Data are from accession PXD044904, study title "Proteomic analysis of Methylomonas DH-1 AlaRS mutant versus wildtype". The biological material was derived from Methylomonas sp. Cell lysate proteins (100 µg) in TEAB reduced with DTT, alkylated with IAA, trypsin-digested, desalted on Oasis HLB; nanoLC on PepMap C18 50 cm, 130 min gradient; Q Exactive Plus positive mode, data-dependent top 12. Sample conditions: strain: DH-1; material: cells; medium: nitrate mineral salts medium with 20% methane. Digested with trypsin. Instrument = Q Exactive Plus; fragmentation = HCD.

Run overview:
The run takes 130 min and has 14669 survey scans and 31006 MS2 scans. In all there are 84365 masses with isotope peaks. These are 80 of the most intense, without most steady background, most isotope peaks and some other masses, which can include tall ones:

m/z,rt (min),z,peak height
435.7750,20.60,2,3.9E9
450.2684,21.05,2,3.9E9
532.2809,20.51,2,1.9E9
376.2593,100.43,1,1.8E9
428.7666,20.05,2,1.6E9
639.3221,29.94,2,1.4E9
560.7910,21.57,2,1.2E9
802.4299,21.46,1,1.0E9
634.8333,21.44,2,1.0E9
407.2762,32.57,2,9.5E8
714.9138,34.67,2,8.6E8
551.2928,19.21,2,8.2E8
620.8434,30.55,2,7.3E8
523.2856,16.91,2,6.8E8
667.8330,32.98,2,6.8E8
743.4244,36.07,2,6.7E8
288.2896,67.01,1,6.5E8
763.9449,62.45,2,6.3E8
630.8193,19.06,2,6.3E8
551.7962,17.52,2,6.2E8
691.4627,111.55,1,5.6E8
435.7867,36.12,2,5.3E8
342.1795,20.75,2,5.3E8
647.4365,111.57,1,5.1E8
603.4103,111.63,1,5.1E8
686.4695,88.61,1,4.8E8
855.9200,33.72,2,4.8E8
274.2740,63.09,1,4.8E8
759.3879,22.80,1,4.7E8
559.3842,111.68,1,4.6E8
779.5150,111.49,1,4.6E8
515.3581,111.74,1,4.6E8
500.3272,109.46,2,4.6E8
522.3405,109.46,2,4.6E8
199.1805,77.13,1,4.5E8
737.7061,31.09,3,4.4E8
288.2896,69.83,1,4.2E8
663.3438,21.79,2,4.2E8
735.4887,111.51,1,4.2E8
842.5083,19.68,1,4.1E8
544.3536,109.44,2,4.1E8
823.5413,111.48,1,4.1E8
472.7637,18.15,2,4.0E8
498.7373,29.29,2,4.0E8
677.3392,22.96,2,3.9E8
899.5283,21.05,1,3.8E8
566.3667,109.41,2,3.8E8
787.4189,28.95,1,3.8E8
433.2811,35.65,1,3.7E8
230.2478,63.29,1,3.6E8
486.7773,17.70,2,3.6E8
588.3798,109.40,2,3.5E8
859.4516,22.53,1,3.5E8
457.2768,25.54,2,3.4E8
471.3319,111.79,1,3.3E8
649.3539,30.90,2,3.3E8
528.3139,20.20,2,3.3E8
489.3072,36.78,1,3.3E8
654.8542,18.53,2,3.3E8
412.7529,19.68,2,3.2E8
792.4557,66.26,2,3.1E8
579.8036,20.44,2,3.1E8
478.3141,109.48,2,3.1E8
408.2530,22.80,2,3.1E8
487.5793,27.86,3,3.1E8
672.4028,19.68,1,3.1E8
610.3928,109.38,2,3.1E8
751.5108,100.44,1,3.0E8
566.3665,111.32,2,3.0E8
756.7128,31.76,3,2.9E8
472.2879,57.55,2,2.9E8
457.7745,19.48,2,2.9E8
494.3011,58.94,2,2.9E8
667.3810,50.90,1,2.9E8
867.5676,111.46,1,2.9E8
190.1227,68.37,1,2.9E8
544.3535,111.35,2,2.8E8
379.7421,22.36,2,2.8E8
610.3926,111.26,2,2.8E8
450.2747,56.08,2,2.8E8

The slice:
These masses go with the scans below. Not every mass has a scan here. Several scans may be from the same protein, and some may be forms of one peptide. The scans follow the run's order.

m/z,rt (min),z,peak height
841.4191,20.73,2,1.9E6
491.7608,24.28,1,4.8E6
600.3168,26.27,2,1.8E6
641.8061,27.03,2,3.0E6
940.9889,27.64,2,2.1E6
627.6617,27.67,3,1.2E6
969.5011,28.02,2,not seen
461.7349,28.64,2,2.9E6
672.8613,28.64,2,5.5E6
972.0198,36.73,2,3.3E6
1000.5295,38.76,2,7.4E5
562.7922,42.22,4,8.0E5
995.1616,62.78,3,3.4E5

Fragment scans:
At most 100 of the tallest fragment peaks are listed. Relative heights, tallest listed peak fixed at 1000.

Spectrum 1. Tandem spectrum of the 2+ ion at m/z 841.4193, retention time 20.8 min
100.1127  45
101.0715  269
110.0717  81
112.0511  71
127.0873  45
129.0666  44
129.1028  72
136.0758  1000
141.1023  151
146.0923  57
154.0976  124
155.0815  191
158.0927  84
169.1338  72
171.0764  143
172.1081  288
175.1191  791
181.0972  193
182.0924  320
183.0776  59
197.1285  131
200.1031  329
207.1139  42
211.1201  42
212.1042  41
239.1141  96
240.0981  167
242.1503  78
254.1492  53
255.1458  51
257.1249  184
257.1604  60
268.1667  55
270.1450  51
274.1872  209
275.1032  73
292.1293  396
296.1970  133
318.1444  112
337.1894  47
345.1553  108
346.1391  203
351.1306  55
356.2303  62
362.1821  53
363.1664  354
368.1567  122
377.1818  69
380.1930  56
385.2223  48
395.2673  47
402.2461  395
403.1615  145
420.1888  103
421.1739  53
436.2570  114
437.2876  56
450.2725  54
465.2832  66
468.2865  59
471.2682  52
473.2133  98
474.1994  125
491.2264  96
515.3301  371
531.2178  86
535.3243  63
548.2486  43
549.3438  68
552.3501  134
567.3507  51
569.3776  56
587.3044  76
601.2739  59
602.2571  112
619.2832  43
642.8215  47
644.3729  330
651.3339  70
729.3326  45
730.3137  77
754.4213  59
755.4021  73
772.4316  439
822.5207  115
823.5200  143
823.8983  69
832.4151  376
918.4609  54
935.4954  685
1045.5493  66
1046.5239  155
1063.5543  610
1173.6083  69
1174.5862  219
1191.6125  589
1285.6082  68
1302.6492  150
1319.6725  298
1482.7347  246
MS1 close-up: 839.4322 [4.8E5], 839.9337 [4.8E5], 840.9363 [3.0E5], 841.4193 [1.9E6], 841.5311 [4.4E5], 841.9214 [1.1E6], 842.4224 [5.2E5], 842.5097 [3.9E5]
Peptide: QAYQQQYQEIQVR
Confidence: 0.99
Could also be: none in contention
Annotated peaks:
  101.0715 a1
  136.0758 imm(Y)
  158.0927 y1-NH3
  172.1081 a2
  175.1191 y1
  182.0924 b2-H2O
  183.0776 b2-NH3
  200.1031 b2
  242.1503 int. IQ
  257.1249 int. QQ
  257.1604 y2-NH3
  274.1872 y2
  292.1293 int. YQ
  345.1553 b3-H2O
  346.1391 b3-NH3
  363.1664 b3
  385.2223 y3-NH3
  402.2461 y3
  403.1615 int. YQE-H2O
  420.1888 int. YQQ
  421.1739 int. YQE
  473.2133 b4-H2O
  474.1994 b4-NH3
  491.2264 b4
  515.3301 y4
  548.2486 int. YQQQ
  587.3044 y9-H2O^2+
  601.2739 b5-H2O
  602.2571 b5-NH3
  619.2832 b5
  644.3729 y5
  651.3339 y10-H2O^2+
  729.3326 b6-H2O
  730.3137 b6-NH3
  754.4213 y6-H2O
  755.4021 y6-NH3
  772.4316 y6
  832.4151 precursor-H2O^2+
  918.4609 y7-NH3
  935.4954 y7
  1045.5493 y8-H2O
  1046.5239 y8-NH3
  1063.5543 y8
  1173.6083 y9-H2O
  1174.5862 y9-NH3
  1191.6125 y9
  1302.6492 y10-NH3
  1319.6725 y10
  1482.7347 y11

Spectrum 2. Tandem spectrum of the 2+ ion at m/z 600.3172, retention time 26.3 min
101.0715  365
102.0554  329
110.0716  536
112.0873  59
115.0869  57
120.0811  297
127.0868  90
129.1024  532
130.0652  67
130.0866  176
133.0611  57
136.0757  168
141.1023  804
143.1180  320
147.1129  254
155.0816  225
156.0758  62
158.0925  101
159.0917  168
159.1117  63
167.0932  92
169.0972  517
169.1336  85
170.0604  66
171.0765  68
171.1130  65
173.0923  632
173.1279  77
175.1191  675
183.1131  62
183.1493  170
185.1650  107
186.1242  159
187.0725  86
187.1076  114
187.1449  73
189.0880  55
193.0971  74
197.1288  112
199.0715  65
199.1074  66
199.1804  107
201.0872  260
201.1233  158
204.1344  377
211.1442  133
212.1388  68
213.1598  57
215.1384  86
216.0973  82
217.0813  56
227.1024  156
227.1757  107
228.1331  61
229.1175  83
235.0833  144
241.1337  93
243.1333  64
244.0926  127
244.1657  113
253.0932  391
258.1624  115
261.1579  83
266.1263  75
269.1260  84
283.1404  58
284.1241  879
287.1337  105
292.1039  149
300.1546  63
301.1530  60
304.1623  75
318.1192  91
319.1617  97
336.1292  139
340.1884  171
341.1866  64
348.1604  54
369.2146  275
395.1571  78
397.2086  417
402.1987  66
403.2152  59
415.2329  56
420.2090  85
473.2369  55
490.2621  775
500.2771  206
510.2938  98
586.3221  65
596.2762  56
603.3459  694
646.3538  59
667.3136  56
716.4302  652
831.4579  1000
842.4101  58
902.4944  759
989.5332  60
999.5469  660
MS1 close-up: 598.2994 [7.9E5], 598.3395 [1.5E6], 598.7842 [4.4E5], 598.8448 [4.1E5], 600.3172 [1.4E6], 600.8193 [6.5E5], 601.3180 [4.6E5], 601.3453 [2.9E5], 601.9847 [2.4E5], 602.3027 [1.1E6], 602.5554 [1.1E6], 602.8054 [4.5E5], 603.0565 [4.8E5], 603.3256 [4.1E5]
Peptide: AEPADLISVER
Confidence: 0.99
Could also be: none in contention
Annotated peaks:
  102.0554 imm(E)
  112.0873 imm(R-NH3)
  158.0925 y1-NH3
  173.0923 a2
  175.1191 y1
  201.0872 b2
  284.1241 int. PAD
  287.1337 y2-NH3
  300.1546 int. ADL
  304.1623 y2
  397.2086 int. PADL
  473.2369 y4-NH3
  490.2621 y4
  500.2771 y9^2+
  510.2938 int. PADLI
  586.3221 y5-NH3
  603.3459 y5
  716.4302 y6
  831.4579 y7
  902.4944 y8
  999.5469 y9

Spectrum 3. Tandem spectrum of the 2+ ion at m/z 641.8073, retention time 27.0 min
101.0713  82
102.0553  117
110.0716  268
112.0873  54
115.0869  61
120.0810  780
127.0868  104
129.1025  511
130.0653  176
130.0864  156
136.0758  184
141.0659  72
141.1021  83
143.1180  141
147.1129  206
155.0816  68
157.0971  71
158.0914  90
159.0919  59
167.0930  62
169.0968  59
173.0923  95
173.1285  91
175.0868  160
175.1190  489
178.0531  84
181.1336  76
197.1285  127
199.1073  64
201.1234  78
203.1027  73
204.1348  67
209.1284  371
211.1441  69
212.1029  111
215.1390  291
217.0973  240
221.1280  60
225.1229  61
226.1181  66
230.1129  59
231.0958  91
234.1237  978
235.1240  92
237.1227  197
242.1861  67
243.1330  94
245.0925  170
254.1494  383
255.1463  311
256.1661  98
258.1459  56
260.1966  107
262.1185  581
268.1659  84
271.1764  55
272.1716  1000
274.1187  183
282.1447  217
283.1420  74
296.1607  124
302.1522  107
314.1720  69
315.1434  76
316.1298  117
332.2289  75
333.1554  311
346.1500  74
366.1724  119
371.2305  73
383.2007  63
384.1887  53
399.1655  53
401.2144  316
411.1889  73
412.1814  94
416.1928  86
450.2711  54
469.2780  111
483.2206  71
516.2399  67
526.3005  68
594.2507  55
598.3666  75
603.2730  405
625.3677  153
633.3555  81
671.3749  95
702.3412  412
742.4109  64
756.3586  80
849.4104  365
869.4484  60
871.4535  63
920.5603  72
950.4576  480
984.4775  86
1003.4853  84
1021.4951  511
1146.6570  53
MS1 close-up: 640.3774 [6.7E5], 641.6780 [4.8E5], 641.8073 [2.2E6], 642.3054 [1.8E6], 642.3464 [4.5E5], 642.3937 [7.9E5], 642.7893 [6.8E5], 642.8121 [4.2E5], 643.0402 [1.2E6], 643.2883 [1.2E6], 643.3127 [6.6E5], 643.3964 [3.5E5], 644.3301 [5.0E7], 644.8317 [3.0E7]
Peptide: NFATFVSDEPR
Confidence: 0.99
Could also be: none in contention
Annotated peaks:
  102.0553 imm(E)
  112.0873 imm(R-NH3)
  120.0810 imm(F)
  155.0816 int. AT-H2O
  158.0914 y1-NH3
  173.0923 int. AT
  175.1190 y1
  234.1237 a2
  245.0925 b2-NH3
  255.1463 y2-NH3
  262.1185 b2
  272.1716 y2
  315.1434 b3-H2O
  316.1298 b3-NH3
  333.1554 b3
  383.2007 y3-H2O
  384.1887 y3-NH3
  401.2144 y3
  416.1928 b4-H2O
  516.2399 y4
  603.2730 y5
  702.3412 y6
  849.4104 y7
  950.4576 y8
  1003.4853 y9-H2O
  1021.4951 y9

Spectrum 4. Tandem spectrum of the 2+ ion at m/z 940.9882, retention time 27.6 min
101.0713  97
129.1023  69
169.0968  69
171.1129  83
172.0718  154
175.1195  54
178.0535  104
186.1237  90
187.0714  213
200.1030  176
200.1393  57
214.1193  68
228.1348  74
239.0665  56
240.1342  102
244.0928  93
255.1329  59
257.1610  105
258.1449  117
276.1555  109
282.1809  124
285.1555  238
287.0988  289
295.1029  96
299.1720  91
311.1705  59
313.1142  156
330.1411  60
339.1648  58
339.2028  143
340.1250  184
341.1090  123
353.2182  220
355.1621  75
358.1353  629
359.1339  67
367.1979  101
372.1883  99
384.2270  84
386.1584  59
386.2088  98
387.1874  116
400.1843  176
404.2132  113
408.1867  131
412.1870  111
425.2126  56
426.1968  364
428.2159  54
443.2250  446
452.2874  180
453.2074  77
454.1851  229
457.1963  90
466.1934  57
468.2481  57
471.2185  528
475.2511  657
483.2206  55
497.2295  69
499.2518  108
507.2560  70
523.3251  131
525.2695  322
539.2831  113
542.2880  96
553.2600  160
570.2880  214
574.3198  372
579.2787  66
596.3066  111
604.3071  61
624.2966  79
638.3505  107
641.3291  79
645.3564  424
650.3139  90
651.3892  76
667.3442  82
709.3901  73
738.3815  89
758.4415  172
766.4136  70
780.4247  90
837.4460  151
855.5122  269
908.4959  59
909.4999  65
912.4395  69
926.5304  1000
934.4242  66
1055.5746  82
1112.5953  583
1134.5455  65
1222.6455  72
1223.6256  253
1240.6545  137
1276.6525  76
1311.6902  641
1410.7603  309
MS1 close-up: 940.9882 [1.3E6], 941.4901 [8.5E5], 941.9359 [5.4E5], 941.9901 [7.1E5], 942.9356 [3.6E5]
Peptide: ADGNIVAQGEPALAVAQEK
Confidence: 0.99
Could also be: none in contention
Annotated peaks:
  101.0713 imm(Q)
  129.1023 y1-H2O
  169.0968 int. PA
  171.1129 int. VA
  172.0718 int. GN
  187.0714 b2
  200.1030 int. AQ
  200.1393 int. NI-CO
  228.1348 int. NI
  244.0928 b3
  258.1449 y2-H2O
  276.1555 y2
  282.1809 int. PAL
  285.1555 int. GNI
  287.0988 int. DGN
  299.1720 int. VAQ
  330.1411 a4
  340.1250 b4-H2O
  341.1090 b4-NH3
  353.2182 int. PALA
  355.1621 int. GEPA
  358.1353 b4
  384.2270 int. GNIV
  387.1874 y3-NH3
  400.1843 int. DGNI
  404.2132 y3
  428.2159 int. VAQE
  443.2250 a5
  452.2874 int. PALAV
  453.2074 b5-H2O
  471.2185 b5
  475.2511 y4
  523.3251 int. PALAVA
  553.2600 b6-NH3
  570.2880 b6
  574.3198 y5
  624.2966 b7-NH3
  641.3291 b7
  645.3564 y6
  758.4415 y7
  909.4999 y9-NH3
  926.5304 y9
  1055.5746 y10
  1112.5953 y11
  1222.6455 y12-H2O
  1223.6256 y12-NH3
  1240.6545 y12
  1311.6902 y13
  1410.7603 y14

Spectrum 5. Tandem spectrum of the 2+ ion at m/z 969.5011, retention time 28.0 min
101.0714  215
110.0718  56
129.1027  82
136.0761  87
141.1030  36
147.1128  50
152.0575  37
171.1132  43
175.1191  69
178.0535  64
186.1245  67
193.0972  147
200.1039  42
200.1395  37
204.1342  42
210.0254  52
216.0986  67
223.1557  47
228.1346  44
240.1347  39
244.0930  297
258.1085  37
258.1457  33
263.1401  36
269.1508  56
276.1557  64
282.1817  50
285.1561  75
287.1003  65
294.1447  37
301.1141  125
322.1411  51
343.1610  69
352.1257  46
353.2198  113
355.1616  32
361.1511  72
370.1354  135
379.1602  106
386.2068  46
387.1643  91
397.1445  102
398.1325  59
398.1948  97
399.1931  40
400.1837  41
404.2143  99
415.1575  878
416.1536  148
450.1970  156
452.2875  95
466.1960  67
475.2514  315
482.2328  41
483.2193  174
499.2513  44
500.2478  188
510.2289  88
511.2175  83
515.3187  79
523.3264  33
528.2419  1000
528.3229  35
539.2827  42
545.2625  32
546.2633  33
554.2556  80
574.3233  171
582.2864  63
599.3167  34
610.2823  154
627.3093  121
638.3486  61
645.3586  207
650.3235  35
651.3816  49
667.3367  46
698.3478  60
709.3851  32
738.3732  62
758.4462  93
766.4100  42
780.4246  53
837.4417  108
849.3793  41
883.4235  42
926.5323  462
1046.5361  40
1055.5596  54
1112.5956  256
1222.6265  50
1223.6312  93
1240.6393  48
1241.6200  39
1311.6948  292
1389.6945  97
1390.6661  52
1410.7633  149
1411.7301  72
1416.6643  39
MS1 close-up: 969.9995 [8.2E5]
Compared with scan 4, this peptide measures about 57.03 Da heavier. Recurring here: that scan's y4, y5, y6, y7, y9, y11, y13 and y14. Moved by the same mass: that scan's b2 to 244.0930, b3 to 301.1141, b4 to 415.1575, b5 to 528.2419, b6 to 627.3093.
Peptide: (cam)-ADGNIVAQGEPALAVAQEK
Confidence: 0.65
Could also be: AD(cam)GNIVAQGEPALAVAQEK (0.05)
The peaks do not settle the modification site.
Annotated peaks under the best match:
  101.0714 a1
  129.1027 y1-H2O
  147.1128 y1
  171.1132 int. VA
  200.1039 int. AQ
  200.1395 int. NI-CO
  216.0986 a2
  228.1346 int. NI
  244.0930 b2
  258.1085 int. QE
  258.1457 y2-H2O
  276.1557 y2
  282.1817 int. PAL
  285.1561 int. GNI
  287.1003 int. DGN
  301.1141 b3
  353.2198 int. PALA
  355.1616 int. GEPA
  386.2068 y3-H2O
  387.1643 a4
  397.1445 b4-H2O
  398.1325 b4-NH3
  400.1837 int. DGNI
  404.2143 y3
  415.1575 b4
  452.2875 int. PALAV
  475.2514 y4
  500.2478 a5
  510.2289 b5-H2O
  511.2175 b5-NH3
  523.3264 int. PALAVA
  528.2419 b5
  574.3233 y5
  599.3167 a6
  610.2823 b6-NH3
  627.3093 b6
  645.3586 y6
  698.3478 b7
  758.4462 y7
  883.4235 b9
  926.5323 y9
  1112.5956 y11
  1223.6312 y12-NH3
  1311.6948 y13
  1410.7633 y14

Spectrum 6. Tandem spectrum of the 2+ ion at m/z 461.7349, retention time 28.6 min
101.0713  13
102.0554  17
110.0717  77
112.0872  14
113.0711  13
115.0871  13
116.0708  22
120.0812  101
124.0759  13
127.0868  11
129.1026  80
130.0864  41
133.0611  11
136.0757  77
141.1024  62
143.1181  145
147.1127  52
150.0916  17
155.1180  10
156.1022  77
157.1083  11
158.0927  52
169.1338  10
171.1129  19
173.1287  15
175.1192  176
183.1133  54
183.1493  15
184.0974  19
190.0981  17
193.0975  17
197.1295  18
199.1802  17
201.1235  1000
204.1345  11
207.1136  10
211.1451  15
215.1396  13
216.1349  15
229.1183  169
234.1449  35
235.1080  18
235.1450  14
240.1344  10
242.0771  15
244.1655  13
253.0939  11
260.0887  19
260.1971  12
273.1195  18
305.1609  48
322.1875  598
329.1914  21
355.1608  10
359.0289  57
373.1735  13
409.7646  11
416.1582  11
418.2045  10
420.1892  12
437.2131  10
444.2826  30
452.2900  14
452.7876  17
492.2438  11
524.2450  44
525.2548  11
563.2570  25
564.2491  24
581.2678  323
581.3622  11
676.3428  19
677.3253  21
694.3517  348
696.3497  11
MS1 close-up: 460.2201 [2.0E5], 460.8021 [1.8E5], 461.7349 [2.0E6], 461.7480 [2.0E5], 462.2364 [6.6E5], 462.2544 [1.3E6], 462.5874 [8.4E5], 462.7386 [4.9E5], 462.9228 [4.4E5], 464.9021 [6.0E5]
Peptide: DILGSDFR
Confidence: 0.95
Could also be: none in contention
Annotated peaks:
  112.0872 imm(R-NH3)
  120.0812 imm(F)
  143.1181 int. LG-CO
  157.1083 y1-H2O
  158.0927 y1-NH3
  171.1129 int. LG
  175.1192 y1
  201.1235 a2
  229.1183 b2
  242.0771 int. GSD-H2O
  260.0887 int. GSD
  305.1609 y2-NH3
  322.1875 y2
  373.1735 int. LGSD
  420.1892 y3-NH3
  437.2131 y3
  524.2450 y4
  563.2570 y5-H2O
  581.2678 y5
  676.3428 y6-H2O
  677.3253 y6-NH3
  694.3517 y6

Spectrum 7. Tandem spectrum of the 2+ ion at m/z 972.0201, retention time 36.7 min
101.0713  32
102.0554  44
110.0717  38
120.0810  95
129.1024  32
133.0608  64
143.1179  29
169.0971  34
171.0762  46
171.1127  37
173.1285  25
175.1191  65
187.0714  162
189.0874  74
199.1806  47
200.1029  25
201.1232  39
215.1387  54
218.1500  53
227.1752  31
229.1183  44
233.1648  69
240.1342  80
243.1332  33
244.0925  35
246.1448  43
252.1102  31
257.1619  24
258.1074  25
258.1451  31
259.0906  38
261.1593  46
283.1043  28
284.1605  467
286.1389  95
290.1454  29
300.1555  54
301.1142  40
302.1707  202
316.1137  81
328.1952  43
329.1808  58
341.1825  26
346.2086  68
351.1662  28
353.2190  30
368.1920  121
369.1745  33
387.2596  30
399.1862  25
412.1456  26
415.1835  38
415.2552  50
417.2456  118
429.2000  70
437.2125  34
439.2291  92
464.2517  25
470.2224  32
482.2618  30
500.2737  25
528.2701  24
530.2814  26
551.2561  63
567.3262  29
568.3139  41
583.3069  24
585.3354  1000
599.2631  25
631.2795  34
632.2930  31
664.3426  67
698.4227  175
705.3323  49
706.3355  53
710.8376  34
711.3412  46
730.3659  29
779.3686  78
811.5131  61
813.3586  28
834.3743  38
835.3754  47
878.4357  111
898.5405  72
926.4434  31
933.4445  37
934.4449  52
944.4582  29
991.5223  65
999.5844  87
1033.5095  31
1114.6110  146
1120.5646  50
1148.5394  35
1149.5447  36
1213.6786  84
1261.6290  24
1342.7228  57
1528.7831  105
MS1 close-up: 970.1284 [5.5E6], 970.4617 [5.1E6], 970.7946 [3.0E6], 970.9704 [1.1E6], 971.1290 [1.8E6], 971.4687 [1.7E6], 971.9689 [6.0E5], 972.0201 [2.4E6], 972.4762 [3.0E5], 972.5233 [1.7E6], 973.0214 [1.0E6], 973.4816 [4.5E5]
Peptide: STIIGEEVDTSLLPAAQAK
Confidence: 0.99
Could also be: none in contention
Annotated peaks:
  101.0713 imm(Q)
  102.0554 imm(E)
  129.1024 y1-H2O
  143.1179 int. IG-CO
  169.0971 int. PA
  171.0762 b2-H2O
  171.1127 int. IG
  187.0714 int. GE
  189.0874 b2
  199.1806 int. II-CO
  200.1029 int. AQ
  201.1232 y2-NH3
  215.1387 int. TI
  218.1500 y2
  227.1752 int. II
  229.1183 int. EV
  240.1342 int. PAA
  259.0906 int. EE
  284.1605 b3-H2O
  300.1555 int. IGE
  302.1707 b3
  316.1137 int. GEE
  329.1808 y3-NH3
  346.2086 y3
  353.2190 int. LPAA
  368.1920 int. PAAQ
  387.2596 a4
  415.1835 int. GEEV
  415.2552 b4
  417.2456 y4
  429.2000 int. IGEE
  439.2291 int. PAAQA
  568.3139 y6-NH3
  583.3069 b6-H2O
  585.3354 y6
  698.4227 y7
  730.3659 b7
  898.5405 y9
  926.4434 b9-H2O
  944.4582 b9
  999.5844 y10
  1114.6110 y11
  1213.6786 y12
  1342.7228 y13
  1528.7831 y15

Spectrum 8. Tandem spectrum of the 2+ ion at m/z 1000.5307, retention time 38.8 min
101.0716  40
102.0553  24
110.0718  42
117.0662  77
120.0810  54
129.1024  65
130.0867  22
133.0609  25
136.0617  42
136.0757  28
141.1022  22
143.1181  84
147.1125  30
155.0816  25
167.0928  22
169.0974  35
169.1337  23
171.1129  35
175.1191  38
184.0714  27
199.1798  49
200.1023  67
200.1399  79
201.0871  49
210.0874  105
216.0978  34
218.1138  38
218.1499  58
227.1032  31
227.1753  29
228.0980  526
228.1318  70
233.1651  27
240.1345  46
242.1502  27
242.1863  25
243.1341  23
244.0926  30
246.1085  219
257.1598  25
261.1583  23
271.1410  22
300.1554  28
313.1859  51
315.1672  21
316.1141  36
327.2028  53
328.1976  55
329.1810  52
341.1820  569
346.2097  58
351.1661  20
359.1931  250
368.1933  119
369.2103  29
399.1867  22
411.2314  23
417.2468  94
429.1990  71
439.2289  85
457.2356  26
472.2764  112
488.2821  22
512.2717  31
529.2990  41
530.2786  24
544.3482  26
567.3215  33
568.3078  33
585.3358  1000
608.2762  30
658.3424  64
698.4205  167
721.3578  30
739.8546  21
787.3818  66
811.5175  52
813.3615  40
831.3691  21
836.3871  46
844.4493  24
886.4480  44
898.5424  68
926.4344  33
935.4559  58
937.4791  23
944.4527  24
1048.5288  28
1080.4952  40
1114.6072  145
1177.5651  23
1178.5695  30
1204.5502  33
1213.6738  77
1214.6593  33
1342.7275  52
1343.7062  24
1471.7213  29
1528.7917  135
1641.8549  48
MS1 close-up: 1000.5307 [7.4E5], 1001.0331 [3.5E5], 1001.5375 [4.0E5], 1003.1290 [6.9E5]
Compared with scan 7, this peptide measures about 57.02 Da heavier. Recurring here: that scan's y4, y6, y7, y9, y11, y12, y13 and y15. Moved by the same mass: scan 7's b2 to 246.1085, b3 to 359.1931, b4 to 472.2764, b7 to 787.3818.
Peptide: (cam)-STIIGEEVDTSLLPAAQAK
Confidence: 0.75
Could also be: none in contention
Annotated peaks:
  101.0716 imm(Q)
  102.0553 imm(E)
  117.0662 a1
  129.1024 y1-H2O
  130.0867 y1-NH3
  141.1022 int. PA-CO
  143.1181 int. IG-CO
  147.1125 y1
  169.0974 int. PA
  171.1129 int. IG
  199.1798 int. II-CO
  200.1023 int. AQ
  200.1399 y2-H2O
  218.1138 a2
  218.1499 y2
  227.1753 int. II
  228.0980 b2-H2O
  240.1345 int. PAA
  246.1085 b2
  271.1410 int. AAQ
  300.1554 int. IGE
  316.1141 int. GEE
  328.1976 y3-H2O
  329.1810 y3-NH3
  341.1820 b3-H2O
  346.2097 y3
  359.1931 b3
  368.1933 int. PAAQ
  417.2468 y4
  429.1990 int. IGEE
  439.2289 int. PAAQA
  472.2764 b4
  488.2821 y5
  529.2990 b5
  568.3078 y6-NH3
  585.3358 y6
  658.3424 b6
  698.4205 y7
  787.3818 b7
  886.4480 b8
  898.5424 y9
  1114.6072 y11
  1213.6738 y12
  1342.7275 y13
  1528.7917 y15
  1641.8549 y16

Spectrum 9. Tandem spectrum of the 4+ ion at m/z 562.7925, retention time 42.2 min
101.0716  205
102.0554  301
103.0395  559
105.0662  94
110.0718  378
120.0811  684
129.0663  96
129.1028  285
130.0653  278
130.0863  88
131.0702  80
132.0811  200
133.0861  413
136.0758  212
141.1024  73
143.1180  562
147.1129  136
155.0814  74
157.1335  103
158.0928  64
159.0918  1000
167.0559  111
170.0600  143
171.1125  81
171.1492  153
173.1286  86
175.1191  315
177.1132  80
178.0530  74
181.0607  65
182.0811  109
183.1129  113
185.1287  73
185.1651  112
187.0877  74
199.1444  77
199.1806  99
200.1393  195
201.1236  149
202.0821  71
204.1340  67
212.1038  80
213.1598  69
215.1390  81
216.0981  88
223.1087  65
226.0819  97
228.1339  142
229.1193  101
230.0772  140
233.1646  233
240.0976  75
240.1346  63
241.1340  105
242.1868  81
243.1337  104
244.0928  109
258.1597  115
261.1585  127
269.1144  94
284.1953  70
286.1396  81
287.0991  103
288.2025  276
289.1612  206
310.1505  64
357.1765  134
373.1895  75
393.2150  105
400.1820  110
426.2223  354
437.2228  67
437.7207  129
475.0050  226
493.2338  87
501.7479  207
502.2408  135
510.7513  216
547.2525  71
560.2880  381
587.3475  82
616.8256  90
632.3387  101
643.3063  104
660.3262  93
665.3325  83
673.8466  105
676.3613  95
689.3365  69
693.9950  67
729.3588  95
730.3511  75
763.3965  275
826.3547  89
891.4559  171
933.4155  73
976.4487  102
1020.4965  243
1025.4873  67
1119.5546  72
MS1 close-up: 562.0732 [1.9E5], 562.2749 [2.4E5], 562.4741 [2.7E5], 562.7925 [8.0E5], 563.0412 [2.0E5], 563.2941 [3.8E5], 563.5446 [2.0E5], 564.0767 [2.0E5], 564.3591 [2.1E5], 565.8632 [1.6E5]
Peptide: LFNDGLLENLVEQSLHHNR
Confidence: 0.99
Could also be: none in contention
Annotated peaks:
  101.0716 imm(Q)
  102.0554 imm(E)
  110.0718 imm(H)
  120.0811 imm(F)
  158.0928 y1-NH3
  175.1191 y1
  233.1646 a2
  261.1585 b2
  284.1953 int. GLL
  286.1396 int. DGL
  287.0991 int. NDG
  289.1612 y2
  357.1765 int. LEN
  373.1895 y6-H2O^2+
  400.1820 int. NDGL
  426.2223 y3
  437.2228 y7-H2O^2+
  437.7207 y7-NH3^2+
  501.7479 y8-H2O^2+
  502.2408 y8-NH3^2+
  510.7513 y8^2+
  547.2525 b5
  560.2880 y9^2+
  616.8256 y10^2+
  632.3387 a6
  643.3063 b6-NH3
  660.3262 b6
  665.3325 y11-NH3^2+
  673.8466 y11^2+
  676.3613 y5
  729.3588 y12-H2O^2+
  763.3965 y6
  891.4559 y7
  1020.4965 y8
  1119.5546 y9

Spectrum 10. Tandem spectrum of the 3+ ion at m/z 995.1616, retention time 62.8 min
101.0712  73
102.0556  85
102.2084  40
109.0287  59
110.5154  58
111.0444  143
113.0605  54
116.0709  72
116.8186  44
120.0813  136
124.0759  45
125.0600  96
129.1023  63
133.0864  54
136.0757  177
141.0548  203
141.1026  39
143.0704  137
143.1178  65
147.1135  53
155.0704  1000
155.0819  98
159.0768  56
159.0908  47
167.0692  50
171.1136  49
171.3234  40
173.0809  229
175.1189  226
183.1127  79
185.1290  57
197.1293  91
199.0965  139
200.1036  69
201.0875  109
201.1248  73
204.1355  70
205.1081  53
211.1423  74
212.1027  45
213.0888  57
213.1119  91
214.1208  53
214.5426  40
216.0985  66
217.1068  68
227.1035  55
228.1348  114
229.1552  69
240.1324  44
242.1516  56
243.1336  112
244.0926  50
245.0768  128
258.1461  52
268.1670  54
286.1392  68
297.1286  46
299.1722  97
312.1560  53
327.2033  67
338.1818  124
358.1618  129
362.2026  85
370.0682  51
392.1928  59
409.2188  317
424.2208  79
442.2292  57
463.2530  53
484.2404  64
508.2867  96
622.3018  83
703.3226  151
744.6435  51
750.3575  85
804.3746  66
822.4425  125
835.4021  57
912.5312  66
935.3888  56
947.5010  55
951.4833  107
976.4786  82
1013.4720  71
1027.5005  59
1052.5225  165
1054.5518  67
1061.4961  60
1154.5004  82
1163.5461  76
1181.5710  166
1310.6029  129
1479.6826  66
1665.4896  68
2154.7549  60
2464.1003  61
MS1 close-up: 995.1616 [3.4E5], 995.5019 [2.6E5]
Peptide: AEAGLAQYEQTVLNALEETENSLVAYR with an M+1 precursor
Confidence: 0.98
Could also be: none in contention
Annotated peaks:
  101.0712 imm(Q)
  102.0556 imm(E)
  136.0757 imm(Y)
  175.1189 y1
  201.0875 b2
  242.1516 int. AGL
  299.1722 int. LNA
  327.2033 int. VLN
  338.1818 y2
  392.1928 y3-NH3
  409.2188 y3
  424.2208 b5-H2O
  442.2292 b5
  508.2867 y4
  804.3746 b8
  822.4425 y7
  951.4833 y8
  1052.5225 y9
  1061.4961 b10
  1163.5461 y10-H2O
  1181.5710 y10
  1310.6029 y11

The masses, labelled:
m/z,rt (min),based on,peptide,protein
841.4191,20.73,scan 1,QAYQQQYQEIQVR,Phosphate transport system permease protein PstA (A0A177NAK5)
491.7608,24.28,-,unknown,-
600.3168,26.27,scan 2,AEPADLISVER,Phosphate transport system permease protein PstA (A0A177NAK5)
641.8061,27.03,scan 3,NFATFVSDEPR,Phosphate transport system permease protein PstA (A0A177NAK5)
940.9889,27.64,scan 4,ADGNIVAQGEPALAVAQEK,Phosphate transport system permease protein PstA (A0A177NAK5)
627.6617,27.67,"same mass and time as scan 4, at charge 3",ADGNIVAQGEPALAVAQEK,Phosphate transport system permease protein PstA (A0A177NAK5)
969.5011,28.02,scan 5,(cam)-ADGNIVAQGEPALAVAQEK (uncertain),"Phosphate transport system permease protein PstA (A0A177NAK5), if the peptide is right"
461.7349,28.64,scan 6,DILGSDFR,Phosphate transport system permease protein PstA (A0A177NAK5)
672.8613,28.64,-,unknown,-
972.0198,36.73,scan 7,STIIGEEVDTSLLPAAQAK,Phosphate transport system permease protein PstA (A0A177NAK5)
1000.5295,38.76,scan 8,(cam)-STIIGEEVDTSLLPAAQAK (uncertain),"Phosphate transport system permease protein PstA (A0A177NAK5), if the peptide is right"
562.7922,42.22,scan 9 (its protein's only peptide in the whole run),LFNDGLLENLVEQSLHHNR,Uncharacterized protein (A0A291IH54) (rests on one peptide)
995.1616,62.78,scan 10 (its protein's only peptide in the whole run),AEAGLAQYEQTVLNALEETENSLVAYR with an M+1 precursor,Uncharacterized protein (A0A291IH54) (rests on one peptide)

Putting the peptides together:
- Scans 1, 2, 3, 4, 6 and 7: 6 peptides of Phosphate transport system permease protein PstA (A1507_15140, A0A177NAK5, Methylomonas koyamae). These scans cover residues 63-81, 105-112, 123-133, 148-166, 221-233 and 284-294 of its 554 residues. Scans 5 and 8 may belong here too.
- Scans 9 and 10: 2 peptides of Uncharacterized protein (A1356_17810, A0A291IH54, Methylomonas koyamae). These scans cover residues 61-79 and 372-398 of its 482 residues.